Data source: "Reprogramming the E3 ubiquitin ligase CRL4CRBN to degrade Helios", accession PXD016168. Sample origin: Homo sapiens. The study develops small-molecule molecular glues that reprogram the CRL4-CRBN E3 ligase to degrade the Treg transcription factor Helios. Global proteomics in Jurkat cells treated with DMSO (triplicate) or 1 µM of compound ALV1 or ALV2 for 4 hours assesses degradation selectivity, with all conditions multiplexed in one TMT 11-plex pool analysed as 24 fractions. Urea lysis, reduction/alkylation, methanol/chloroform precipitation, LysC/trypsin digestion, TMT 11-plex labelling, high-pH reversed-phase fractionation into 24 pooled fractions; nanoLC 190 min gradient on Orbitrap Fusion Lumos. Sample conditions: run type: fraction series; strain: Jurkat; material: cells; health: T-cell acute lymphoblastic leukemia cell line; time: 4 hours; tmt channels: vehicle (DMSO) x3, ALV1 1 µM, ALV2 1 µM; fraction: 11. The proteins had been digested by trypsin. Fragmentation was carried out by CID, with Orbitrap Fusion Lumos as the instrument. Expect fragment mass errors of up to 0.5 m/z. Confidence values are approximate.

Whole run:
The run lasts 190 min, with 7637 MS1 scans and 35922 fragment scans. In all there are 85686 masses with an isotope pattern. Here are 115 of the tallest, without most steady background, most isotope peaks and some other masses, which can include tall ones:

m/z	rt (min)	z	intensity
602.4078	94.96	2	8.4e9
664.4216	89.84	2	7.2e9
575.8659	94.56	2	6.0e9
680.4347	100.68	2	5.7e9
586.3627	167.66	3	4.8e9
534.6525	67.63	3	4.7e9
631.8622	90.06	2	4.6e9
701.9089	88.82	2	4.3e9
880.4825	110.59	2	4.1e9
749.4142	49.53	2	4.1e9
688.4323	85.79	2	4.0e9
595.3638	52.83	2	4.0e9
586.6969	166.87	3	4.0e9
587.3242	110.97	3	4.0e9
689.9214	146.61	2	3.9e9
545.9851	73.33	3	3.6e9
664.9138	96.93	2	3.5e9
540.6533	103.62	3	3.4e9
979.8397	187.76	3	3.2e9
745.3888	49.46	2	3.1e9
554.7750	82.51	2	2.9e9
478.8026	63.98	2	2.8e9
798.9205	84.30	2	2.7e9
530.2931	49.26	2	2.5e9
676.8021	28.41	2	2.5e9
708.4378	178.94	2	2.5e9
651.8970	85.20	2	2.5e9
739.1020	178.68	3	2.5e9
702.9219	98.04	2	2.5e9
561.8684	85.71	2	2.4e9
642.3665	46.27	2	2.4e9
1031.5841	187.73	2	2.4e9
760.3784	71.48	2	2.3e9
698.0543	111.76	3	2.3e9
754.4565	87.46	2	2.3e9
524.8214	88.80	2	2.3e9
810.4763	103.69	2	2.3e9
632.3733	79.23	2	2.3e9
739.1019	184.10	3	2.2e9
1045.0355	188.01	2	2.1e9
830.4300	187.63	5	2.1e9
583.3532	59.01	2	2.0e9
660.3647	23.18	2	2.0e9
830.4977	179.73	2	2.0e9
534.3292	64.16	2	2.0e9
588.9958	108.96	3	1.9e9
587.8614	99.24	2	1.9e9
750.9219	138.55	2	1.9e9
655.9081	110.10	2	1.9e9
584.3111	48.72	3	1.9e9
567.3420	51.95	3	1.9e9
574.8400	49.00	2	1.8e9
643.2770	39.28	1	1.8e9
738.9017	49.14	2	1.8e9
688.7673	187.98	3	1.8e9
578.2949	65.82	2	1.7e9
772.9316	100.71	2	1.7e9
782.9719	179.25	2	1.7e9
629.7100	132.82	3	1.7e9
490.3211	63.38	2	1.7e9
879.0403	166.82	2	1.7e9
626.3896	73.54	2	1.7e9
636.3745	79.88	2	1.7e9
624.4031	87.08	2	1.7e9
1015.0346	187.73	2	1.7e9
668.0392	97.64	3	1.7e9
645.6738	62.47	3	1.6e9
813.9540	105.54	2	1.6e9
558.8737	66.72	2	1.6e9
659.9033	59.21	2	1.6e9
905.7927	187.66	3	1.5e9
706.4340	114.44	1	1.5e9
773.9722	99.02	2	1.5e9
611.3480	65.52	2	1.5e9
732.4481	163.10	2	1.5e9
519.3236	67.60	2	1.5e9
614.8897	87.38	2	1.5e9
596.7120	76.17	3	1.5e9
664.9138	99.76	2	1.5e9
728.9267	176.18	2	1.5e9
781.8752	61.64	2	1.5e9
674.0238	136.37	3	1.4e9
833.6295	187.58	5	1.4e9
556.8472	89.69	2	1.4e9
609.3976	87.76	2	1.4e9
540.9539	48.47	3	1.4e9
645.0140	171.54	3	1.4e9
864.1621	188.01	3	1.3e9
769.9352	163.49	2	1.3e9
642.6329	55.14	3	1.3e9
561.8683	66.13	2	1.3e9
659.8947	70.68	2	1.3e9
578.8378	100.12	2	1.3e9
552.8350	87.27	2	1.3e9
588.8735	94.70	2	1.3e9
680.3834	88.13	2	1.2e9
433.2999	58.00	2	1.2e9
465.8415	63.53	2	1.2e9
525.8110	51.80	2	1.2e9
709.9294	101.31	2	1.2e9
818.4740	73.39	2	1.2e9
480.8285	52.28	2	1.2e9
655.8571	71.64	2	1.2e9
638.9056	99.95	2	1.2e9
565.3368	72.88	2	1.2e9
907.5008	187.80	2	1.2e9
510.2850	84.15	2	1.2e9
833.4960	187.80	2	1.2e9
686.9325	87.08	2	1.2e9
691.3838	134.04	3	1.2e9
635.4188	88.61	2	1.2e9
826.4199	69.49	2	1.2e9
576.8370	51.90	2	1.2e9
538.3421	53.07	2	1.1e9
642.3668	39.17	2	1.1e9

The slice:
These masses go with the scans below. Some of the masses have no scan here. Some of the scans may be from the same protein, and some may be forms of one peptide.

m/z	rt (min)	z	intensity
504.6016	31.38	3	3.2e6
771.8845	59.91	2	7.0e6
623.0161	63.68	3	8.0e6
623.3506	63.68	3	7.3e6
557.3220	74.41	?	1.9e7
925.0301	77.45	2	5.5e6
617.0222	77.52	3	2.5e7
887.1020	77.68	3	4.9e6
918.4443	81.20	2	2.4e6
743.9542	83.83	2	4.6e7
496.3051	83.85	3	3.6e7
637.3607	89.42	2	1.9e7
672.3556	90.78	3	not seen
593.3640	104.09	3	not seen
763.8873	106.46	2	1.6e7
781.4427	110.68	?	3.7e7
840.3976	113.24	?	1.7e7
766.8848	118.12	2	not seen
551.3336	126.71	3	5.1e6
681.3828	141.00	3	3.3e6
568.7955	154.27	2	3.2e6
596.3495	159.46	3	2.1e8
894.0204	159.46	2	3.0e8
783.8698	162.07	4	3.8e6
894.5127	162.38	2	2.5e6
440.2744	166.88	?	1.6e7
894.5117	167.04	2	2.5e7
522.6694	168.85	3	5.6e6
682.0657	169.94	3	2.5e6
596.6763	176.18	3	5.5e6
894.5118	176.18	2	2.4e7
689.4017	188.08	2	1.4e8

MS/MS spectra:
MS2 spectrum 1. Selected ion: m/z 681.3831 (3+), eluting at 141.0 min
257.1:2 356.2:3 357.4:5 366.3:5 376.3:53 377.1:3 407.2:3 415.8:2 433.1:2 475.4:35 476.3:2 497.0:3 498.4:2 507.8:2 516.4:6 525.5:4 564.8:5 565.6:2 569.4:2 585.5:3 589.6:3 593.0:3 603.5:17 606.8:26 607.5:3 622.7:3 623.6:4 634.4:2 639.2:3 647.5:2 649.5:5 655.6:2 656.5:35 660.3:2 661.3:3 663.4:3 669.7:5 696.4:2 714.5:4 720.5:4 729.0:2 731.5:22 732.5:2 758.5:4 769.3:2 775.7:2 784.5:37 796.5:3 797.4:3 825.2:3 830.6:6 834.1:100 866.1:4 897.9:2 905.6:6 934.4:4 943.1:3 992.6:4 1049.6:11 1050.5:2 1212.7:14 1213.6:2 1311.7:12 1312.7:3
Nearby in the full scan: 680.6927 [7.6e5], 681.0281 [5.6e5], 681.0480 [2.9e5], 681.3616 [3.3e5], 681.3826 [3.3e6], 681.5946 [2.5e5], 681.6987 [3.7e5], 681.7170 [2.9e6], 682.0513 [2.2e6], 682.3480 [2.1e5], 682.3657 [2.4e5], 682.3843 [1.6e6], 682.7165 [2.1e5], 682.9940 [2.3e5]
Fragment ions: 376.3 is y1 +K[+229.1629] | 475.4 is y2 +V | 603.5 is y3 +Q | 731.5 is y4 +Q | 366.3 is y4++ | 830.6 is y5 +V | 415.8 is y5++ | 569.4 is y8++ +SGY | 758.5 is b5 | 905.6 is b6 +F | 992.6 is b7 +S | 497.0 is b7++ | 1049.6 is b8 +G | 525.5 is b8++ | 1212.7 is b9 +Y | 606.8 is b9++ | 1311.7 is b10 +V | 656.5 is b10++ | 720.5 is b11++ +Q | 784.5 is b12++ +Q | 834.1 is b13++ +V | 585.5 is y3-H2O | 714.5 is y4-NH3 | 377.1 is y1 isotope | 476.3 is y2 isotope | 732.5 is y4 isotope | 1050.5 is b8 isotope | 1213.6 is b9 isotope | 1312.7 is b10 isotope
Best candidate: [+229.1629]-TLGQEFSGYVQQVK[+229.1629]
Match probability: 99%

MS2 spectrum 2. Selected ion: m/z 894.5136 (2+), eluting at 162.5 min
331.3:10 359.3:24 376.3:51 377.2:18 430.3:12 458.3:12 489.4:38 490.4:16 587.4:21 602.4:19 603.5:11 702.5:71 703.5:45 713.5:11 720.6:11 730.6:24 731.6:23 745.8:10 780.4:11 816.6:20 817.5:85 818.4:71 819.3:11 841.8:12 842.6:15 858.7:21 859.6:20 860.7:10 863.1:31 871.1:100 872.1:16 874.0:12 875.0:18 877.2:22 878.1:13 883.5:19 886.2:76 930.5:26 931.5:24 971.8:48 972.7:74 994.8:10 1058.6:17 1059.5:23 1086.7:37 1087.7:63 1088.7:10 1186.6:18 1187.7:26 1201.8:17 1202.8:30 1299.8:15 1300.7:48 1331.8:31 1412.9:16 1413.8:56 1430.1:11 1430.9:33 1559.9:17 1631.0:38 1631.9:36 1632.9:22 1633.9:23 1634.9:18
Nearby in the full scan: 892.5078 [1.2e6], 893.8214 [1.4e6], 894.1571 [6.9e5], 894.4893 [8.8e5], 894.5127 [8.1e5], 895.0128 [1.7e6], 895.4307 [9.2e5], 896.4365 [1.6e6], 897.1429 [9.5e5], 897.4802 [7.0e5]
Fragment ions: 376.3 is y1 +K[+229.1629] | 489.4 is y2 +L | 602.4 is y3 +L | 730.6 is y4 +Q | 858.7 is y5 +Q | 971.8 is y6 +I | 1086.7 is y7 +D | 1201.8 is y8 +D | 359.3 is b1 +[+229.1629]-Q[+0.9840] | 458.3 is b2 +V | 587.4 is b3 +E | 702.5 is b4 +D | 817.5 is b5 +D | 930.5 is b6 +I | 1058.6 is b7 +Q | 1186.6 is b8 +Q | 1299.8 is b9 +L | 713.5 is y4-NH3 | 331.3 is a1 | 430.3 is a2 | 1412.9 is b10 or y10-NH3 | 377.2 is y1 isotope | 490.4 is y2 isotope
Best candidate: [+229.1629]-Q[+0.9840]VEDDIQQLLK[+229.1629]
Match probability: 99%

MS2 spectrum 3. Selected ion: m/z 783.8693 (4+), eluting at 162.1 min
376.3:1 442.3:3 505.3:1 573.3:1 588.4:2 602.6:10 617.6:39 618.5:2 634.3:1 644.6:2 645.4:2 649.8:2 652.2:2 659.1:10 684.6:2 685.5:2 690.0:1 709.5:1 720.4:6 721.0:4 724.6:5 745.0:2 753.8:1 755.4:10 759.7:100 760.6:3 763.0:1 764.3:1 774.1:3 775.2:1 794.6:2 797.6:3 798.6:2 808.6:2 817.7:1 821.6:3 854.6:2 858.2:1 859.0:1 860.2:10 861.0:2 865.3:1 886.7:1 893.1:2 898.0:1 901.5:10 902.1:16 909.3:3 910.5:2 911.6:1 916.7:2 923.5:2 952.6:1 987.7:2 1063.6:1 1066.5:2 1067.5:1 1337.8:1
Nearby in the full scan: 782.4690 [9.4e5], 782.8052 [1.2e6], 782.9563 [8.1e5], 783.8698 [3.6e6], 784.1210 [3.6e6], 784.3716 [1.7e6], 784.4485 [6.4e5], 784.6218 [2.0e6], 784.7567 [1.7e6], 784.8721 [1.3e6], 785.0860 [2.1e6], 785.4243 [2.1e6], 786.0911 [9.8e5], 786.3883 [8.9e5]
Fragment ions: 442.3 is y4 | 644.6 is y6 +AM | 617.6 is y11++ | 909.3 is y16++ | 1066.5 is b7 | 602.6 is b8++ +H | 659.1 is b9++ +I | 724.6 is b10++ +M | 774.1 is b11++ +V | 860.2 is y16-H3PO4++ | 901.5 is b14-H3PO4++ | 759.7 is prec-H3PO4++++ | 1067.5 is b7 isotope
Best candidate: [+229.1629]-EDLAYMNHIMVSVS[+79.9663]PPEEHAMPIGR
Match probability: 80%
Other possibilities: [+229.1629]-EDLAYMNHIMVS[+79.9663]VSPPEEHAMPIGR, probability 15%

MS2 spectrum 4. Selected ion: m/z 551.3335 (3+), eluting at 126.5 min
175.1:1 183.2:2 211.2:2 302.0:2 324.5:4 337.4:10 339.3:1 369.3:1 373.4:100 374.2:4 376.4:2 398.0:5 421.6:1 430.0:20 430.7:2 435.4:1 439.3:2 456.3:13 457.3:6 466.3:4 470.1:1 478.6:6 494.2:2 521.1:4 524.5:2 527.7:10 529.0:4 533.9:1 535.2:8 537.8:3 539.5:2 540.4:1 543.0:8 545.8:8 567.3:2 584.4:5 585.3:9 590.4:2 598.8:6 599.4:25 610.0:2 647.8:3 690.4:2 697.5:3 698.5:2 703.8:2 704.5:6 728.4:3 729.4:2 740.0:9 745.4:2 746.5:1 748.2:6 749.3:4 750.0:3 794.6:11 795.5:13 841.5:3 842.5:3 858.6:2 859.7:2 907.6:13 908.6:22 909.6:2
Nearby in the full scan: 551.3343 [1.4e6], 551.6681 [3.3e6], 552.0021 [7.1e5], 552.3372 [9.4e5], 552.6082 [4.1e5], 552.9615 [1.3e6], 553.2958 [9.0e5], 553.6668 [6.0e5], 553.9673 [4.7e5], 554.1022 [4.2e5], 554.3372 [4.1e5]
Fragment ions: 456.3 is y4 | 584.4 is y5 +Q | 697.5 is y6 +L | 794.6 is y7 +P | 398.0 is y7++ | 907.6 is y8 +L | 585.3 is y10++ +FD | 373.4 is b4++ | 858.6 is b5 +L | 430.0 is b5++ | 478.6 is b6++ +P | 535.2 is b7++ +L | 598.8 is b8++ +Q | 466.3 is b2-NH3 | 728.4 is b4-NH3 | 841.5 is b5-NH3
Best candidate: [+229.1629]-RPFDLPLQPLAR
Match probability: 99%

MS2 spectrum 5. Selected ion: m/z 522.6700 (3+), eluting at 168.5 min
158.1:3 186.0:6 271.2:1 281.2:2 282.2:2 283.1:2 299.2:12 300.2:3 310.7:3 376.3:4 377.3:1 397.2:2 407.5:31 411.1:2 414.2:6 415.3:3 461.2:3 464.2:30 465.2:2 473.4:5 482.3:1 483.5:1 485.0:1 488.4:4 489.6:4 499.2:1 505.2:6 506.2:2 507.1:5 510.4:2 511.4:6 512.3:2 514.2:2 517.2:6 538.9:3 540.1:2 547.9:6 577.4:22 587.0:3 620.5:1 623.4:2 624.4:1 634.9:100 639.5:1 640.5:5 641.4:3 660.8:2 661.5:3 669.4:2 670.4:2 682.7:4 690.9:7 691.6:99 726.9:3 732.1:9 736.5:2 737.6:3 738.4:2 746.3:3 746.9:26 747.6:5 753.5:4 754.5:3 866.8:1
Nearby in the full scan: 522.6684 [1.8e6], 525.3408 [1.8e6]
Fragment ions: 407.5 is y5++ | 464.2 is y6++ +L | 577.4 is y8++ +LL | 634.9 is y9++ +D | 690.9 is y10++ +L | 186.0 is b2 +NA | 299.2 is b3 +L | 414.2 is b4 +D | 640.5 is b6 +LL | 753.5 is b7 +L | 282.2 is b3-NH3 | 623.4 is b6-NH3
Best candidate: NALDLLLPK[+229.1629]LAR
Match probability: 99%

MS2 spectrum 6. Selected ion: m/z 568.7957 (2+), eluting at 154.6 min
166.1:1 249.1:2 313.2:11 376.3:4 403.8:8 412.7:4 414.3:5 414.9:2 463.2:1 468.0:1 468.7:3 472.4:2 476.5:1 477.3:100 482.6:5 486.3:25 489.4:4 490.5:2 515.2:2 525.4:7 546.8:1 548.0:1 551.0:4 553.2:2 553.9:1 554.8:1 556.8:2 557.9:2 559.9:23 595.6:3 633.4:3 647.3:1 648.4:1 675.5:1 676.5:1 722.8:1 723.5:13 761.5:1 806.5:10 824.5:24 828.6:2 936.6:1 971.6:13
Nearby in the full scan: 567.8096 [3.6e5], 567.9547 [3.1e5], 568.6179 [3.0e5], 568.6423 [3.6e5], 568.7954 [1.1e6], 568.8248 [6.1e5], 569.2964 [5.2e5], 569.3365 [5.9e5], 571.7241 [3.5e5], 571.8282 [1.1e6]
Fragment ions: 313.2 is y2 +FF | 414.3 is y3 +T | 489.4 is b3 +[+229.1629]-TGT | 723.5 is b5 +AY | 824.5 is b6 +T | 971.6 is b7 +F | 472.4 is b3-NH3 | 806.5 is y7 or b6-H2O | 559.9 is prec-H2O++ | 490.5 is b3 isotope
Best candidate: [+229.1629]-TGTAYTFF
Match probability: 99%

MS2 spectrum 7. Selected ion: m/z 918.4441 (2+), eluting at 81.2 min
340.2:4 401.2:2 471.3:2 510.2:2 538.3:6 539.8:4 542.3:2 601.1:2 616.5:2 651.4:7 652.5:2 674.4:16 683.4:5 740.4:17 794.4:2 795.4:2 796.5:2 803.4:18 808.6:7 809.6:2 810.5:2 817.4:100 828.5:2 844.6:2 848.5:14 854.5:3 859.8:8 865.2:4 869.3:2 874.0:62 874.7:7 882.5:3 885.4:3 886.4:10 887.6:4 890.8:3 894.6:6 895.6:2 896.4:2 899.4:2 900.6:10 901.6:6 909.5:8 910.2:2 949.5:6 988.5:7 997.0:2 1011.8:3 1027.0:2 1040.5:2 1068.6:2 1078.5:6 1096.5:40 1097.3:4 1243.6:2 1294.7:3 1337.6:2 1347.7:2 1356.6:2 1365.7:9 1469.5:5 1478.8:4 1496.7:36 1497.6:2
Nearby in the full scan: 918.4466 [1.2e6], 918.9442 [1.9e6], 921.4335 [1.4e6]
Fragment ions: 340.2 is y3 +HIA | 471.3 is y4 +M | 542.3 is y5 +A | 740.4 is y7 +PT | 988.5 is y9 +TF | 848.5 is b6 | 949.5 is b7 +T | 1096.5 is b8 +F | 1294.7 is b10 +PT | 1365.7 is b11 +A | 1496.7 is b12 +M | 817.4 is b13++ +H | 874.0 is b14++ +I | 1078.5 is b8-H2O | 1347.7 is b11-H2O | 1478.8 is b12-H2O | 909.5 is prec-H2O++ | 1097.3 is b8 isotope | 1497.6 is b12 isotope
Best candidate: [+229.1629]-SQSSNDTFPTAMHIA
Match probability: 99%

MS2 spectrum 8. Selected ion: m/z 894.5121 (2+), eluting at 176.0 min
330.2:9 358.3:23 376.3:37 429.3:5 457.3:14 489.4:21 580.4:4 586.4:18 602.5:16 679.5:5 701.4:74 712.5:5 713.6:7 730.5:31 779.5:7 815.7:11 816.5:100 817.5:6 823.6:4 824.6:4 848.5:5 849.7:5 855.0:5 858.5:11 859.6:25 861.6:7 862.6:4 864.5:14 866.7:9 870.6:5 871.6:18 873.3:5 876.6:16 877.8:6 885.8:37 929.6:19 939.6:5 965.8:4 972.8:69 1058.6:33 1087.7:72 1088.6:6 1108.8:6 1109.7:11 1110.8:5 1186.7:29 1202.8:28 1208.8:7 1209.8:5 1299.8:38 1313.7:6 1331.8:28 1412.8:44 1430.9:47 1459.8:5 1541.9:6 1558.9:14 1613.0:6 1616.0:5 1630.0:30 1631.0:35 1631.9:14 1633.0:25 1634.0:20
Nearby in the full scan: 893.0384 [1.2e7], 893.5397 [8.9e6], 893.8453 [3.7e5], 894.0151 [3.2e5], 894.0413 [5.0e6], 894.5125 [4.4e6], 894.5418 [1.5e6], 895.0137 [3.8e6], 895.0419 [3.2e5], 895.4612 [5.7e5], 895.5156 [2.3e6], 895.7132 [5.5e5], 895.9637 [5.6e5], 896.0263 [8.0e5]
Same precursor as scan 2, but 14 min later. A modification may sit on another residue here, which would move the fragments between the two sites. The peaks in common include that scan's b7, b8, b9, y1, y2, y3 and y4.
Fragment ions: 376.3 is y1 +K[+229.1629] | 489.4 is y2 +L | 602.5 is y3 +L | 730.5 is y4 +Q | 859.6 is y5 +Q[+0.9840] | 972.8 is y6 +I | 1087.7 is y7 +D | 1202.8 is y8 +D | 1331.8 is y9 +E | 1430.9 is y10 +V | 358.3 is b1 +[+229.1629]-Q | 457.3 is b2 +V | 586.4 is b3 +E | 701.4 is b4 +D | 816.5 is b5 +D | 929.6 is b6 +I | 1058.6 is b7 +Q[+0.9840] | 1186.7 is b8 +Q | 1299.8 is b9 +L | 1412.8 is b10 +L | 712.5 is y4-H2O | 713.6 is y4-NH3 | 1313.7 is y9-H2O | 330.2 is a1 | 429.3 is a2 | 885.8 is prec-H2O++ | 817.5 is b5 isotope | 1088.6 is y7 isotope
Best candidate: [+229.1629]-QVEDDIQ[+0.9840]QLLK[+229.1629]
Match probability: 99%

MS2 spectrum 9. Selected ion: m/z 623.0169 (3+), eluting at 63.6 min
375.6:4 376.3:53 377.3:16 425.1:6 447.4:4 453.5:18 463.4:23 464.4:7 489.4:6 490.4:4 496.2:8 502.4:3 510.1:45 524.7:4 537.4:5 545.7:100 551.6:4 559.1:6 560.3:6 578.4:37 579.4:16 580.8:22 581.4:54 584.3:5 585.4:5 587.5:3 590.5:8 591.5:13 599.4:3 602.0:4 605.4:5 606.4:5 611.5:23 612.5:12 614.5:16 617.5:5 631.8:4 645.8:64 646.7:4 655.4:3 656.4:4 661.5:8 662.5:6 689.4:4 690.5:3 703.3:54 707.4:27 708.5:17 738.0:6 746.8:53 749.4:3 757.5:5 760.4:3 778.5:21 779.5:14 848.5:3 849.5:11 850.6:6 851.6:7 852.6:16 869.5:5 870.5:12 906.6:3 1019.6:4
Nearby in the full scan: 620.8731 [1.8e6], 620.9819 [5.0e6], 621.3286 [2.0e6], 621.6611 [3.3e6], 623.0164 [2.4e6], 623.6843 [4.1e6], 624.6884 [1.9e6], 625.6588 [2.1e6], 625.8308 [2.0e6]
Fragment ions: 376.3 is y1 +K[+229.1629] | 463.4 is y2 +S | 578.4 is y3 +D | 707.4 is y4 +E | 778.5 is y5 +A | 849.5 is y6 +A | 1019.6 is y8 +GL | 537.4 is b3 +[+229.1629]-HGL | 749.4 is b5 +PD | 848.5 is b6 +V | 453.5 is b7++ +G | 545.7 is b9++ +LA | 580.8 is b10++ +A | 645.8 is b11++ +E | 703.3 is b12++ +D | 746.8 is b13++ +S | 689.4 is y4-H2O | 760.4 is y5-H2O | 510.1 is b8++ or y8++ | 377.3 is y1 isotope | 464.4 is y2 isotope | 579.4 is y3 isotope | 850.6 is y6 isotope
Best candidate: [+229.1629]-HGLPDVGLAAEDSK[+229.1629]
Match probability: 99%

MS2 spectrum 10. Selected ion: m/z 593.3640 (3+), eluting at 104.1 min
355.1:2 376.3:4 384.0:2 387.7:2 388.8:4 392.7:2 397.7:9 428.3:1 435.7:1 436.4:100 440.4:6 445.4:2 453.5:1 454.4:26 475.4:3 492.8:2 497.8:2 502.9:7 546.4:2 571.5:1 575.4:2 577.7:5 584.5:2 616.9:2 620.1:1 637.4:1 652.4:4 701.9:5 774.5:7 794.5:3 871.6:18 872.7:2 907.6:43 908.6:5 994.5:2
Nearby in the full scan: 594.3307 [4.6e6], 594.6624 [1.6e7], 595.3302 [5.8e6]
Fragment ions: 376.3 is y1 +K[+229.1629] | 475.4 is y2 +V | 546.4 is y3 +A | 774.5 is y5 +PM | 387.7 is y5++ | 871.6 is y6 +P | 436.4 is y6++ | 492.8 is y7++ +I | 794.5 is b5 | 397.7 is b5++ | 907.6 is b6 +I | 454.4 is b6++ | 502.9 is b7++ +P | 652.4 is b10++ +PMA | 701.9 is b11++ +V | 872.7 is y6 isotope | 908.6 is b6 isotope
Best candidate: [+229.1629]-LHVSQIPPMAVK[+229.1629]
Match probability: 99%

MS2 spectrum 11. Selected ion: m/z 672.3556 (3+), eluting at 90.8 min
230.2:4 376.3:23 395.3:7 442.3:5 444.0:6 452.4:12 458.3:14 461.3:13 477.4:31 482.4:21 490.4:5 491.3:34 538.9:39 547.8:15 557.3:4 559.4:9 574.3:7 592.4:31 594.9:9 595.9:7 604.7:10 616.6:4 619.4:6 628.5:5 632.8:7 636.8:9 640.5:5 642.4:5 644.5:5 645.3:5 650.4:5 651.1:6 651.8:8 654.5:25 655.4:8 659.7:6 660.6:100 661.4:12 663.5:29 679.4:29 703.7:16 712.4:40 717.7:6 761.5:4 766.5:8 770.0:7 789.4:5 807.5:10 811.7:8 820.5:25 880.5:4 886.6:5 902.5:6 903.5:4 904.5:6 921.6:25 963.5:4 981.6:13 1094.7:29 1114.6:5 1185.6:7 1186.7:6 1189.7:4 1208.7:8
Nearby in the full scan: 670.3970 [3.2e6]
Fragment ions: 376.3 is y1 +K[+229.1629] | 477.4 is y2 +T | 592.4 is y3 +D | 679.4 is y4 +S | 807.5 is y5 +Q | 921.6 is y6 +N | 461.3 is y6++ | 619.4 is b3 +[+229.1629]-EFL | 766.5 is b4 +M[+15.9949] | 880.5 is b5 +N | 981.6 is b6 +T | 491.3 is b6++ | 1094.7 is b7 +L | 547.8 is b7++ | 1208.7 is b8 +N | 604.7 is b8++ | 712.4 is b10++ +QS | 770.0 is b11++ +D | 574.3 is y3-H2O | 904.5 is y6-NH3 | 452.4 is y6-H2O++ | 559.4 is y8-H2O++ | 963.5 is b6-H2O | 482.4 is b6-H2O++ | 538.9 is b7-H2O++ | 703.7 is b10-H2O++
Best candidate: [+229.1629]-EFLM[+15.9949]NTLNQSDTK[+229.1629]
Match probability: 99%

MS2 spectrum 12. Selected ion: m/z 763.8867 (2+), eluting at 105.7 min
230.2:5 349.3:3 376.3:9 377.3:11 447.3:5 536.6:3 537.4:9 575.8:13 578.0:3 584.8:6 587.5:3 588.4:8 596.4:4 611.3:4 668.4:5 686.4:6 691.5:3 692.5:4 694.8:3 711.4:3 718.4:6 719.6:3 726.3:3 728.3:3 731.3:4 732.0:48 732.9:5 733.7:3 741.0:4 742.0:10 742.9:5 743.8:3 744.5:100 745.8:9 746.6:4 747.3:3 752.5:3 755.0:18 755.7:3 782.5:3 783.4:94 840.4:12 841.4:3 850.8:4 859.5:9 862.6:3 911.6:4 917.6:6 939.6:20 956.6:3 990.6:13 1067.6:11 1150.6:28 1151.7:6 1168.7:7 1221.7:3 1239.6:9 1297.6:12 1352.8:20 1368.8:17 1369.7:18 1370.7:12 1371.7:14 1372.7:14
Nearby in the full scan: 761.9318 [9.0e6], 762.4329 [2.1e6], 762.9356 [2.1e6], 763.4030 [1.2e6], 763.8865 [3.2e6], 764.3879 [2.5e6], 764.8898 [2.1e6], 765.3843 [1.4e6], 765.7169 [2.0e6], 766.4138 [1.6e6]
Fragment ions: 588.4 is y5 | 744.5 is y7 +GV | 859.5 is y8 +D | 990.6 is y9 +M | 1150.6 is y10 +C[+57.0215] | 575.8 is y10++ | 377.3 is b1 +[+229.1629]-F | 537.4 is b2 +C[+57.0215] | 668.4 is b3 +M | 783.4 is b4 +D | 840.4 is b5 +G | 939.6 is b6 +V | 1067.6 is b7 +Q | 1168.7 is b8 +T | 1239.6 is b9 +A | 1352.8 is b10 +L | 1221.7 is b9-H2O | 349.3 is a1 | 755.0 is prec-H2O++ | 841.4 is b5 isotope
Best candidate: [+229.1629]-FC[+57.0215]MDGVQTALR
Match probability: 99%

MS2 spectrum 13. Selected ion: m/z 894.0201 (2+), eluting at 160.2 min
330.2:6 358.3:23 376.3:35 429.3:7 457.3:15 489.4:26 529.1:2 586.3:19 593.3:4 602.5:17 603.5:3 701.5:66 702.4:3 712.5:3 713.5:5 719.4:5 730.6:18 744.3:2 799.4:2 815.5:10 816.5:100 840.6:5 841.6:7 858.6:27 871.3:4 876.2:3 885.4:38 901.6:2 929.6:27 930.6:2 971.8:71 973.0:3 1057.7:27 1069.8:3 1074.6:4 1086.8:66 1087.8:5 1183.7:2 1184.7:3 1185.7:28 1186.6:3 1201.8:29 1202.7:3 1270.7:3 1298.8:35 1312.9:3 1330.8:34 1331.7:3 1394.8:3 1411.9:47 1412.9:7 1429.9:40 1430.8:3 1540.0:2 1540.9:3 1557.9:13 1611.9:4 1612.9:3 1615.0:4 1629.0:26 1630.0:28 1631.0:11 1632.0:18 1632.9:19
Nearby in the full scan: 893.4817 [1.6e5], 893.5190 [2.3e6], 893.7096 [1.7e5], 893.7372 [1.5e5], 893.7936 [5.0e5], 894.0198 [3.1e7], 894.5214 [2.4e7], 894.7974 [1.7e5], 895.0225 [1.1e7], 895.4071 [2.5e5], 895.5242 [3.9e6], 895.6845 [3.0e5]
Against scan 8, the neutral mass is about 0.98 Da lighter. Shared peaks include that scan's b3, b4, b5, b6, y1, y2, y3 and y4.
Fragment ions: 376.3 is y1 +K[+229.1629] | 489.4 is y2 +L | 602.5 is y3 +L | 730.6 is y4 +Q | 858.6 is y5 +Q | 971.8 is y6 +I | 1086.8 is y7 +D | 1201.8 is y8 +D | 1330.8 is y9 +E | 1429.9 is y10 +V | 358.3 is b1 +[+229.1629]-Q | 457.3 is b2 +V | 586.3 is b3 +E | 701.5 is b4 +D | 816.5 is b5 +D | 929.6 is b6 +I | 1057.7 is b7 +Q | 1185.7 is b8 +Q | 1298.8 is b9 +L | 1411.9 is b10 +L | 712.5 is y4-H2O | 713.5 is y4-NH3 | 840.6 is y5-H2O | 841.6 is y5-NH3 | 1069.8 is y7-NH3 | 1183.7 is y8-H2O | 1184.7 is y8-NH3 | 1312.9 is y9-H2O | 799.4 is b5-NH3 | 1394.8 is b10-NH3 | 330.2 is a1 | 429.3 is a2 | 901.6 is a6 | 1270.7 is a9 | 885.4 is prec-H2O++ | 603.5 is y3 isotope | 702.4 is b4 isotope | 930.6 is b6 isotope | 1087.8 is y7 isotope | 1186.6 is b8 isotope | 1202.7 is y8 isotope | 1331.7 is y9 isotope | 1430.8 is y10 isotope
Best candidate: [+229.1629]-QVEDDIQQLLK[+229.1629]
Match probability: 99%

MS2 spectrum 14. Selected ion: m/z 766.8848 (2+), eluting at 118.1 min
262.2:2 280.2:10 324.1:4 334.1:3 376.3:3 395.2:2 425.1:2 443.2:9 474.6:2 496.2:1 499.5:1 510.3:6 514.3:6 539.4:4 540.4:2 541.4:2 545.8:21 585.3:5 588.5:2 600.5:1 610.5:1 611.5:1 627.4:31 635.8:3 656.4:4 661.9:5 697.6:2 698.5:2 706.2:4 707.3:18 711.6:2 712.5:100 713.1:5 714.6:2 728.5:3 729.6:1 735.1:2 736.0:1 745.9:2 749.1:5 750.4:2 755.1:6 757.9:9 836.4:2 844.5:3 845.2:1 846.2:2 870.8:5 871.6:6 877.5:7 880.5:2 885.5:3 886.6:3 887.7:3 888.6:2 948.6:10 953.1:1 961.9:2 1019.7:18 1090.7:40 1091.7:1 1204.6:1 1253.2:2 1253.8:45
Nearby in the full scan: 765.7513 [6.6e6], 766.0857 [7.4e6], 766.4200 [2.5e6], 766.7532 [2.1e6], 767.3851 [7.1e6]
Fragment ions: 280.2 is y2 +C[+57.0215]T | 443.2 is y3 +Y | 514.3 is y4 +A | 585.3 is y5 +A | 656.4 is y6 +A | 499.5 is b3 +[+229.1629]-VGL | 600.5 is b4 +T | 877.5 is b6 +NY | 948.6 is b7 +A | 1019.7 is b8 +A | 1090.7 is b9 +A | 1253.8 is b10 +Y | 262.2 is y2-H2O | 697.6 is b5-NH3 | 757.9 is prec-H2O++ | 1091.7 is b9 isotope
Best candidate: [+229.1629]-VGLTNYAAAYC[+57.0215]T
Match probability: 99%

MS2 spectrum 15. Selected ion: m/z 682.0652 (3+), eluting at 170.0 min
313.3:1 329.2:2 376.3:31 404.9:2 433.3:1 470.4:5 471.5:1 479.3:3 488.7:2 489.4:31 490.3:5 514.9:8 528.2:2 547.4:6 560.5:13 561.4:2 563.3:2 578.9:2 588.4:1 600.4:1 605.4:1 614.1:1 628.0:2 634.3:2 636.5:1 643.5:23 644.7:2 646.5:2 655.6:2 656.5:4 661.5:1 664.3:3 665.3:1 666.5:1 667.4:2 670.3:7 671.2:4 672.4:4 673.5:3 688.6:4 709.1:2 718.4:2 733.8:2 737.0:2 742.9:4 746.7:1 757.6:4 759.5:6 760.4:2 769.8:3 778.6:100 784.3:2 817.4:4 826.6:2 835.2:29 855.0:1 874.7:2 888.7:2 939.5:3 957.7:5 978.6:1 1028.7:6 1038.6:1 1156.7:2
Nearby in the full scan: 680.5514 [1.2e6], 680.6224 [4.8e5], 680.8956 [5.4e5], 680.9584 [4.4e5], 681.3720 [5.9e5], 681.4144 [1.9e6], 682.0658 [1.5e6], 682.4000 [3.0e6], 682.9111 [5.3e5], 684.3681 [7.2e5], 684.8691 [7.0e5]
Fragment ions: 376.3 is y1 +K[+229.1629] | 489.4 is y2 +L | 560.5 is y3 +A | 688.6 is y4 +Q | 759.5 is y5 +A | 888.7 is y6 +E | 656.5 is b4 | 757.6 is b5 +T | 957.7 is b7 +SL | 479.3 is b7++ | 1028.7 is b8 +A | 514.9 is b8++ | 643.5 is b10++ +QE | 778.6 is b13++ +AQA | 835.2 is b14++ +L | 470.4 is b7-H2O++ | 490.3 is y2 isotope | 561.4 is y3 isotope | 760.4 is y5 isotope
Best candidate: [+229.1629]-NQALTSLAQEAQALK[+229.1629]
Match probability: 99%

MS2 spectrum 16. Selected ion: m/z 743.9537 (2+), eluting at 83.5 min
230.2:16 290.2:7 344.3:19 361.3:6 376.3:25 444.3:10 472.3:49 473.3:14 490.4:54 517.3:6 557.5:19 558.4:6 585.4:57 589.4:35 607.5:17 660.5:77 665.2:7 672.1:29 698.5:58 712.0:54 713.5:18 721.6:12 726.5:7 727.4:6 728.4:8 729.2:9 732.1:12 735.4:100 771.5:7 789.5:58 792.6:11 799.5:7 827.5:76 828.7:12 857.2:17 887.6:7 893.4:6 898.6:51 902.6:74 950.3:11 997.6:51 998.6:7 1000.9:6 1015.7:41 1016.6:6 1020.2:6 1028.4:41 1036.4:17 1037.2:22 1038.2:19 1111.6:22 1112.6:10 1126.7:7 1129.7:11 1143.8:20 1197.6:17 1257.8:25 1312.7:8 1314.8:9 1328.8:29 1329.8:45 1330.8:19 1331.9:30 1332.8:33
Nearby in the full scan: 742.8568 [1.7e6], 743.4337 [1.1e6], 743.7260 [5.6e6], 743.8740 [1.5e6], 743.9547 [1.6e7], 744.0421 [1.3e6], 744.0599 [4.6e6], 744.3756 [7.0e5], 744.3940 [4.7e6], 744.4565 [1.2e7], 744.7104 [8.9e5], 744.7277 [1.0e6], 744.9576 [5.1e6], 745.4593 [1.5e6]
Fragment ions: 376.3 is y1 +K[+229.1629] | 490.4 is y2 +N | 589.4 is y3 +V | 660.5 is y4 +A | 789.5 is y5 +E | 902.6 is y6 +L | 1015.7 is y7 +L | 1143.8 is y8 +Q | 344.3 is b1 +[+229.1629]-N | 472.3 is b2 +Q | 585.4 is b3 +L | 698.5 is b4 +L | 827.5 is b5 +E | 898.6 is b6 +A | 997.6 is b7 +V | 1111.6 is b8 +N | 771.5 is y5-H2O | 1126.7 is y8-NH3 | 444.3 is a2 | 557.5 is a3 | 799.5 is a5 | 735.4 is prec-H2O++ | 828.7 is b5 isotope | 1016.6 is y7 isotope | 1112.6 is b8 isotope
Best candidate: [+229.1629]-NQLLEAVNK[+229.1629]
Match probability: 99%

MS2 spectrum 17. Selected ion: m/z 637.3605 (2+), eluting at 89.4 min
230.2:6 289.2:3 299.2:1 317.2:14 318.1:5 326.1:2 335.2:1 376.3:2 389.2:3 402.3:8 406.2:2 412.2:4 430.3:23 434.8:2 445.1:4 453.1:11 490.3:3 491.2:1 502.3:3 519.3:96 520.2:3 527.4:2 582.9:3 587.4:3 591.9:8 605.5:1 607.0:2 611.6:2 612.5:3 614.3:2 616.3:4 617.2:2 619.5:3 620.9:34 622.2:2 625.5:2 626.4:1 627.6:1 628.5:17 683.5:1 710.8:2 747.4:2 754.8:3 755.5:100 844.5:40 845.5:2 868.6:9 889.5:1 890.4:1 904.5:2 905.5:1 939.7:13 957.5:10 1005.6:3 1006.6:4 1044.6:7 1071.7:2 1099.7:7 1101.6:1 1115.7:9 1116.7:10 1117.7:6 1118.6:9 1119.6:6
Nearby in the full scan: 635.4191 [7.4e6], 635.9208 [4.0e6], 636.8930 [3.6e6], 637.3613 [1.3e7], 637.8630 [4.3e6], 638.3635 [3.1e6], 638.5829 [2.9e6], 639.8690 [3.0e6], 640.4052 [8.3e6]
Fragment ions: 335.2 is y2 +C[+57.0215]R | 406.2 is y3 +A | 519.3 is y4 +L | 844.5 is y7 +PLD | 957.5 is y8 +L | 430.3 is b2 +[+229.1629]-SL | 755.5 is b5 +PLD | 868.6 is b6 +L | 939.7 is b7 +A | 1099.7 is b8 +C[+57.0215] | 389.2 is y3-NH3 | 502.3 is y4-NH3 | 616.3 is y5-H2O | 412.2 is b2-H2O | 289.2 is a1 | 402.3 is a2 | 612.5 is a4 | 317.2 is b1 or y2-H2O | 628.5 is prec-H2O++ | 520.2 is y4 isotope | 617.2 is y5-H2O isotope | 845.5 is y7 isotope
Best candidate: [+229.1629]-SLPLDLAC[+57.0215]R
Match probability: 99%

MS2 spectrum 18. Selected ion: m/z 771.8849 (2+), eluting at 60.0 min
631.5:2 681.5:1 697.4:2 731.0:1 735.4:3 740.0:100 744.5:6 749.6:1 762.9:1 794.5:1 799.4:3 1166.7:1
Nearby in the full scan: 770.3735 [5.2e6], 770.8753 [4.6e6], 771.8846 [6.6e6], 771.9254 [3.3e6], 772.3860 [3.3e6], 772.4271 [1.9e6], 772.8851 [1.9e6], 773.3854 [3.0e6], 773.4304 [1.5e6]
Fragment ions: 744.5 is y7 | 799.4 is b4
Best candidate: [+229.1629]-FC[+57.0215]M[+15.9949]DGVQTALR
Match probability: 60%
Other possibilities: something unlisted, probability 40%

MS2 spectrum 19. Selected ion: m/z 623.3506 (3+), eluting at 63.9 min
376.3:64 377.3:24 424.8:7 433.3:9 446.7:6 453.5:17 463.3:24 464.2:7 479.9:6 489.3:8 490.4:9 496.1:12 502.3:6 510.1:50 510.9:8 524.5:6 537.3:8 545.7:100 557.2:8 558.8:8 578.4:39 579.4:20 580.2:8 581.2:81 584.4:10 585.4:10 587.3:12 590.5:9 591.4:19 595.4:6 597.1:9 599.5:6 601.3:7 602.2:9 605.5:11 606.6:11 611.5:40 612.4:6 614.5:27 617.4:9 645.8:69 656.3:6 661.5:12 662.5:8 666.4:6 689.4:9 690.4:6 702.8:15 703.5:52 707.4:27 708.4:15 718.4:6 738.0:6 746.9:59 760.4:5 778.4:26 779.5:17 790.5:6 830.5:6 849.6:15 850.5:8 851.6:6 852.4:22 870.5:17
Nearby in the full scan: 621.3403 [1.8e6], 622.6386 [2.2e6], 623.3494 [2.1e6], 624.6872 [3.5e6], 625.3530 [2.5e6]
Fragment ions: 376.3 is y1 +K[+229.1629] | 463.3 is y2 +S | 578.4 is y3 +D | 707.4 is y4 +E | 778.4 is y5 +A | 849.6 is y6 +A | 537.3 is b3 +[+229.1629]-HGL | 453.5 is b7++ | 545.7 is b9++ +LA | 581.2 is b10++ +A | 645.8 is b11++ +E | 702.8 is b12++ +D | 746.9 is b13++ +S | 689.4 is y4-H2O | 760.4 is y5-H2O | 830.5 is b6-H2O | 510.1 is b8++ or y8++ | 464.2 is y2 isotope | 579.4 is y3 isotope | 708.4 is y4 isotope | 779.5 is y5 isotope | 850.5 is y6 isotope
Best candidate: [+229.1629]-HGLPDVGLAAEDSK[+229.1629] via the M+1 peak
Match probability: 99%

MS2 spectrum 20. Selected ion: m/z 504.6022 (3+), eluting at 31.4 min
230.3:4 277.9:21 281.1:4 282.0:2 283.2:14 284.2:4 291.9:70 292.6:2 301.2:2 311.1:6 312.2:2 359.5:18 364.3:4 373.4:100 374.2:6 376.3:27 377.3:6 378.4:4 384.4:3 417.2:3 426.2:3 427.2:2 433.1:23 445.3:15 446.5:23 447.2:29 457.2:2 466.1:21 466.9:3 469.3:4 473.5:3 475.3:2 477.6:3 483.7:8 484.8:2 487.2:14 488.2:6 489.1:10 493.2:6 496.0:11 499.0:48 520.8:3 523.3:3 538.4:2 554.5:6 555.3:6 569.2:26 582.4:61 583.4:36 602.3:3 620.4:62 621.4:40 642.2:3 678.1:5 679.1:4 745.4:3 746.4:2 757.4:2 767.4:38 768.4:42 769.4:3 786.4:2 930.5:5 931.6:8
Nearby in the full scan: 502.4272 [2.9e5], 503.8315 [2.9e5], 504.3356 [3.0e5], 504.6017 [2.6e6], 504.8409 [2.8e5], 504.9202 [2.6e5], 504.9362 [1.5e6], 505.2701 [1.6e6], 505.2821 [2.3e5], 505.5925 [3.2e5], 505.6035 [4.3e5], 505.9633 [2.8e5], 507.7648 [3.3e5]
Fragment ions: 376.3 is y1 +K[+229.1629] | 620.4 is y3 +DE | 767.4 is y4 +F | 930.5 is y5 +Y | 466.1 is y5++ | 301.2 is b1 +[+229.1629]-A | 445.3 is b3 +SG | 582.4 is b4 +H | 291.9 is b4++ | 745.4 is b5 +Y | 373.4 is b5++ | 446.5 is b6++ +F | 569.2 is b8++ +DE | 283.2 is b4-H2O++ or b4-NH3++ | 499.0 is prec-H2O+++ | 377.3 is y1 isotope
Best candidate: [+229.1629]-ASGHYFDEK[+229.1629]
Match probability: 99%

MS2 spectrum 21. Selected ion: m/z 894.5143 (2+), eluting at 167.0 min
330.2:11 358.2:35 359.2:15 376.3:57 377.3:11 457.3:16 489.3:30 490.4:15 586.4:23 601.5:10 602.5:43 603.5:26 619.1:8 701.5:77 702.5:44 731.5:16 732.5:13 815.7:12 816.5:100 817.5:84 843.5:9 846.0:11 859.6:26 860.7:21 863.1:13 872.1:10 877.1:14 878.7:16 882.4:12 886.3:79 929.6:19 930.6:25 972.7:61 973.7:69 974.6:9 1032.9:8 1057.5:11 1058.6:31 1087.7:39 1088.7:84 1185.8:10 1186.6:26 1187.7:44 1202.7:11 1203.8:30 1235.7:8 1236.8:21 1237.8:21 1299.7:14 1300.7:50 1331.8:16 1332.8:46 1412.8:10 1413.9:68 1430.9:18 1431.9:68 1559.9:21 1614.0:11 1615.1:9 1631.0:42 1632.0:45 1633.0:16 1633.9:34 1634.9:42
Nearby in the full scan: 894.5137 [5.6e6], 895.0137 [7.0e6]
The same precursor as scan 2, but 4 min later. A modification may sit on another residue here, which would move the fragments between the two sites. Shared peaks include scan 2's b8, b9, y1, y2 and y3.
Fragment ions: 376.3 is y1 +K[+229.1629] | 489.3 is y2 +L | 602.5 is y3 +L | 731.5 is y4 +Q[+0.9840] | 859.6 is y5 +Q | 972.7 is y6 +I | 1087.7 is y7 +D | 1202.7 is y8 +D | 1331.8 is y9 +E | 1430.9 is y10 +V | 358.2 is b1 +[+229.1629]-Q | 457.3 is b2 +V | 586.4 is b3 +E | 701.5 is b4 +D | 816.5 is b5 +D | 929.6 is b6 +I | 1057.5 is b7 +Q | 1186.6 is b8 +Q[+0.9840] | 1299.7 is b9 +L | 1412.8 is b10 +L | 1185.8 is y8-NH3 | 1413.9 is y10-NH3 | 330.2 is a1 | 377.3 is y1 isotope | 702.5 is b4 isotope
Best candidate: [+229.1629]-QVEDDIQQ[+0.9840]LLK[+229.1629]
Match probability: 95%

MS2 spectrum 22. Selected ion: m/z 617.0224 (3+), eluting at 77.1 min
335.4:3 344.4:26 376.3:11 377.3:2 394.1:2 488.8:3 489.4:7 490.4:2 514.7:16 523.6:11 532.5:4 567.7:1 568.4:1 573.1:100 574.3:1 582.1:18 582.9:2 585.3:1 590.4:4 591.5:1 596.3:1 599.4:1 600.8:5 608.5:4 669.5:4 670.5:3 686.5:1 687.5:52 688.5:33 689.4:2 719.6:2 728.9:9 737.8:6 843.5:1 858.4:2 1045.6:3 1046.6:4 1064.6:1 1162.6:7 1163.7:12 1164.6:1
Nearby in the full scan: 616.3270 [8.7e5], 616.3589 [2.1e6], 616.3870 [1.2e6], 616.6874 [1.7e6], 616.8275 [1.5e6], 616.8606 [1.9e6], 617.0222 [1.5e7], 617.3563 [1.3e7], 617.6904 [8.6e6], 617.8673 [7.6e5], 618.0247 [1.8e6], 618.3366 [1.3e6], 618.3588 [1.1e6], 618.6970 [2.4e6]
Fragment ions: 376.3 is y1 +K[+229.1629] | 489.4 is y2 +L | 687.5 is y4 +PT | 344.4 is y4++ | 394.1 is y5++ +V | 488.8 is b6++ | 532.5 is b7++ +S | 1162.6 is b8 +V | 582.1 is b8++ | 669.5 is y4-H2O | 858.4 is b5-NH3 | 1045.6 is b7-H2O | 1046.6 is b7-NH3 | 523.6 is b7-H2O++ | 573.1 is b8-H2O++ | 728.9 is b11-H2O++ or b11-NH3++ | 377.3 is y1 isotope
Best candidate: [+229.1629]-IM[+15.9949]QQETSVPTLK[+229.1629]
Match probability: 99%

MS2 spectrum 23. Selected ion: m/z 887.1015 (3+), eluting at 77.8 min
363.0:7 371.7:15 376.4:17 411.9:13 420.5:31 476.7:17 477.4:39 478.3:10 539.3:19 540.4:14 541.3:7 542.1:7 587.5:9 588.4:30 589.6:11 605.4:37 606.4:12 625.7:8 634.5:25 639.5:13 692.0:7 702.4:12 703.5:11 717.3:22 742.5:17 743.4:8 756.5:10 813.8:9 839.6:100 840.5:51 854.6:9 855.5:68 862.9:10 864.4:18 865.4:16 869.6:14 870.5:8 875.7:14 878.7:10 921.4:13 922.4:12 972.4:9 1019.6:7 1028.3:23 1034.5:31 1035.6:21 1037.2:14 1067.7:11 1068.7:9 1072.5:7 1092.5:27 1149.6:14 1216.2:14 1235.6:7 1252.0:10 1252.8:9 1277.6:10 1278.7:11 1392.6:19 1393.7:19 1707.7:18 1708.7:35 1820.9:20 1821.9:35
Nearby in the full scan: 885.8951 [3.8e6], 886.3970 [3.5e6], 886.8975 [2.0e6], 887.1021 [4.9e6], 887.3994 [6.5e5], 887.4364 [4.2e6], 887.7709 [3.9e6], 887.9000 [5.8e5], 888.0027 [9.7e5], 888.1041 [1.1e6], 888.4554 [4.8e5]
Fragment ions: 376.4 is y1 +K[+229.1629] | 477.4 is y2 +T | 605.4 is y3 +Q | 742.5 is y4 +H | 371.7 is y4++ | 839.6 is y5 +P | 420.5 is y5++ | 1067.7 is y7 +DL | 634.5 is y9++ +AE | 692.0 is y10++ +D | 756.5 is y11++ +E | 813.8 is y12++ +N | 972.4 is y15++ +FGL | 717.3 is b4 | 864.4 is b5 +F | 921.4 is b6 +G | 1034.5 is b7 +L | 1277.6 is b9 +NE | 639.5 is b9++ | 1392.6 is b10 +D | 1707.7 is b13 +AED | 854.6 is b13++ | 1820.9 is b14 +L | 1149.6 is y18-H2O++ | 588.4 is b3 or y3-NH3 | 1028.3 is b16++ or y16-NH3++ | 478.3 is y2 isotope | 606.4 is y3 isotope | 743.4 is y4 isotope | 840.5 is y5 isotope | 1035.6 is b7 isotope | 1068.7 is y7 isotope | 1393.7 is b10 isotope
Best candidate: [+229.1629]-NEDEFGLNEDAEDLPHQTK[+229.1629]
Match probability: 99%

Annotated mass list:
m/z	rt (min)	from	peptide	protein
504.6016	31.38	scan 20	[+229.1629]-ASGHYFDEK[+229.1629]	PCF11
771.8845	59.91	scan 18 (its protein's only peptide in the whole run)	[+229.1629]-FC[+57.0215]M[+15.9949]DGVQTALR (uncertain)	COG4, if the peptide is right (rests on one peptide)
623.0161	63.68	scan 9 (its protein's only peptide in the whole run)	[+229.1629]-HGLPDVGLAAEDSK[+229.1629]	SH3BP2 (rests on one peptide)
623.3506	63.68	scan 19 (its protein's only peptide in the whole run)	[+229.1629]-HGLPDVGLAAEDSK[+229.1629] via the M+1 peak	SH3BP2 (rests on one peptide)
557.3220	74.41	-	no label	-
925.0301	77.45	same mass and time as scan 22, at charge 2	[+229.1629]-IM[+15.9949]QQETSVPTLK[+229.1629]	NUFIP2
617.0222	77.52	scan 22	[+229.1629]-IM[+15.9949]QQETSVPTLK[+229.1629]	NUFIP2
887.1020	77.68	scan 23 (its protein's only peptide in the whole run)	[+229.1629]-NEDEFGLNEDAEDLPHQTK[+229.1629]	DMXL1 (rests on one peptide)
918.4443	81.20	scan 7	[+229.1629]-SQSSNDTFPTAMHIA	FH
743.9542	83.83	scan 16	[+229.1629]-NQLLEAVNK[+229.1629]	KNSTRN
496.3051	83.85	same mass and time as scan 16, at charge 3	[+229.1629]-NQLLEAVNK[+229.1629]	KNSTRN
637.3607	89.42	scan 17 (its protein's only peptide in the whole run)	[+229.1629]-SLPLDLAC[+57.0215]R	TBC1D14 (or a close relative) (rests on one peptide)
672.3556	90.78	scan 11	[+229.1629]-EFLM[+15.9949]NTLNQSDTK[+229.1629]	PCF11
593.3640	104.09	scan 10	[+229.1629]-LHVSQIPPMAVK[+229.1629]	PCF11
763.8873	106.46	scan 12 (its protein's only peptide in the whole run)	[+229.1629]-FC[+57.0215]MDGVQTALR	COG4 (rests on one peptide)
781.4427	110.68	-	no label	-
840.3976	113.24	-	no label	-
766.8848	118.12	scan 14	[+229.1629]-VGLTNYAAAYC[+57.0215]T	RPL5
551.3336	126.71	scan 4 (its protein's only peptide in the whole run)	[+229.1629]-RPFDLPLQPLAR	CEP104 (rests on one peptide)
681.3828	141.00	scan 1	[+229.1629]-TLGQEFSGYVQQVK[+229.1629]	FH
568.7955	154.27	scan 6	[+229.1629]-TGTAYTFF	DDX5
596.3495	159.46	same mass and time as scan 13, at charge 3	[+229.1629]-QVEDDIQQLLK[+229.1629]	PSMC2
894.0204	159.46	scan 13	[+229.1629]-QVEDDIQQLLK[+229.1629]	PSMC2
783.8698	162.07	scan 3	[+229.1629]-EDLAYMNHIMVSVS[+79.9663]PPEEHAMPIGR (site uncertain)	ETV6
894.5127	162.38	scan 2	[+229.1629]-Q[+0.9840]VEDDIQQLLK[+229.1629]	PSMC2
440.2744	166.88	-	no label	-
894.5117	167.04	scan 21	[+229.1629]-QVEDDIQQ[+0.9840]LLK[+229.1629]	PSMC2
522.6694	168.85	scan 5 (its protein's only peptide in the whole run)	NALDLLLPK[+229.1629]LAR	ADSL (rests on one peptide)
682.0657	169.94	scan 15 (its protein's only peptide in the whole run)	[+229.1629]-NQALTSLAQEAQALK[+229.1629]	HOOK2 (rests on one peptide)
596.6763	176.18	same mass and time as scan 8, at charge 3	[+229.1629]-QVEDDIQ[+0.9840]QLLK[+229.1629]	PSMC2
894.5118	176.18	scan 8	[+229.1629]-QVEDDIQ[+0.9840]QLLK[+229.1629]	PSMC2
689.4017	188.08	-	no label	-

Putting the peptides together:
- Scans 1 and 7: 2 peptides of Fumarate hydratase, mitochondrial (FH, P07954). These scans cover residues 184-198 and 243-256 of its 510 residues.
- Scans 10, 11 and 20: 3 peptides of Pre-mRNA cleavage complex 2 protein Pcf11 (PCF11, O94913). These scans cover residues 256-267, 316-328 and 1185-1193 of its 1555 residues.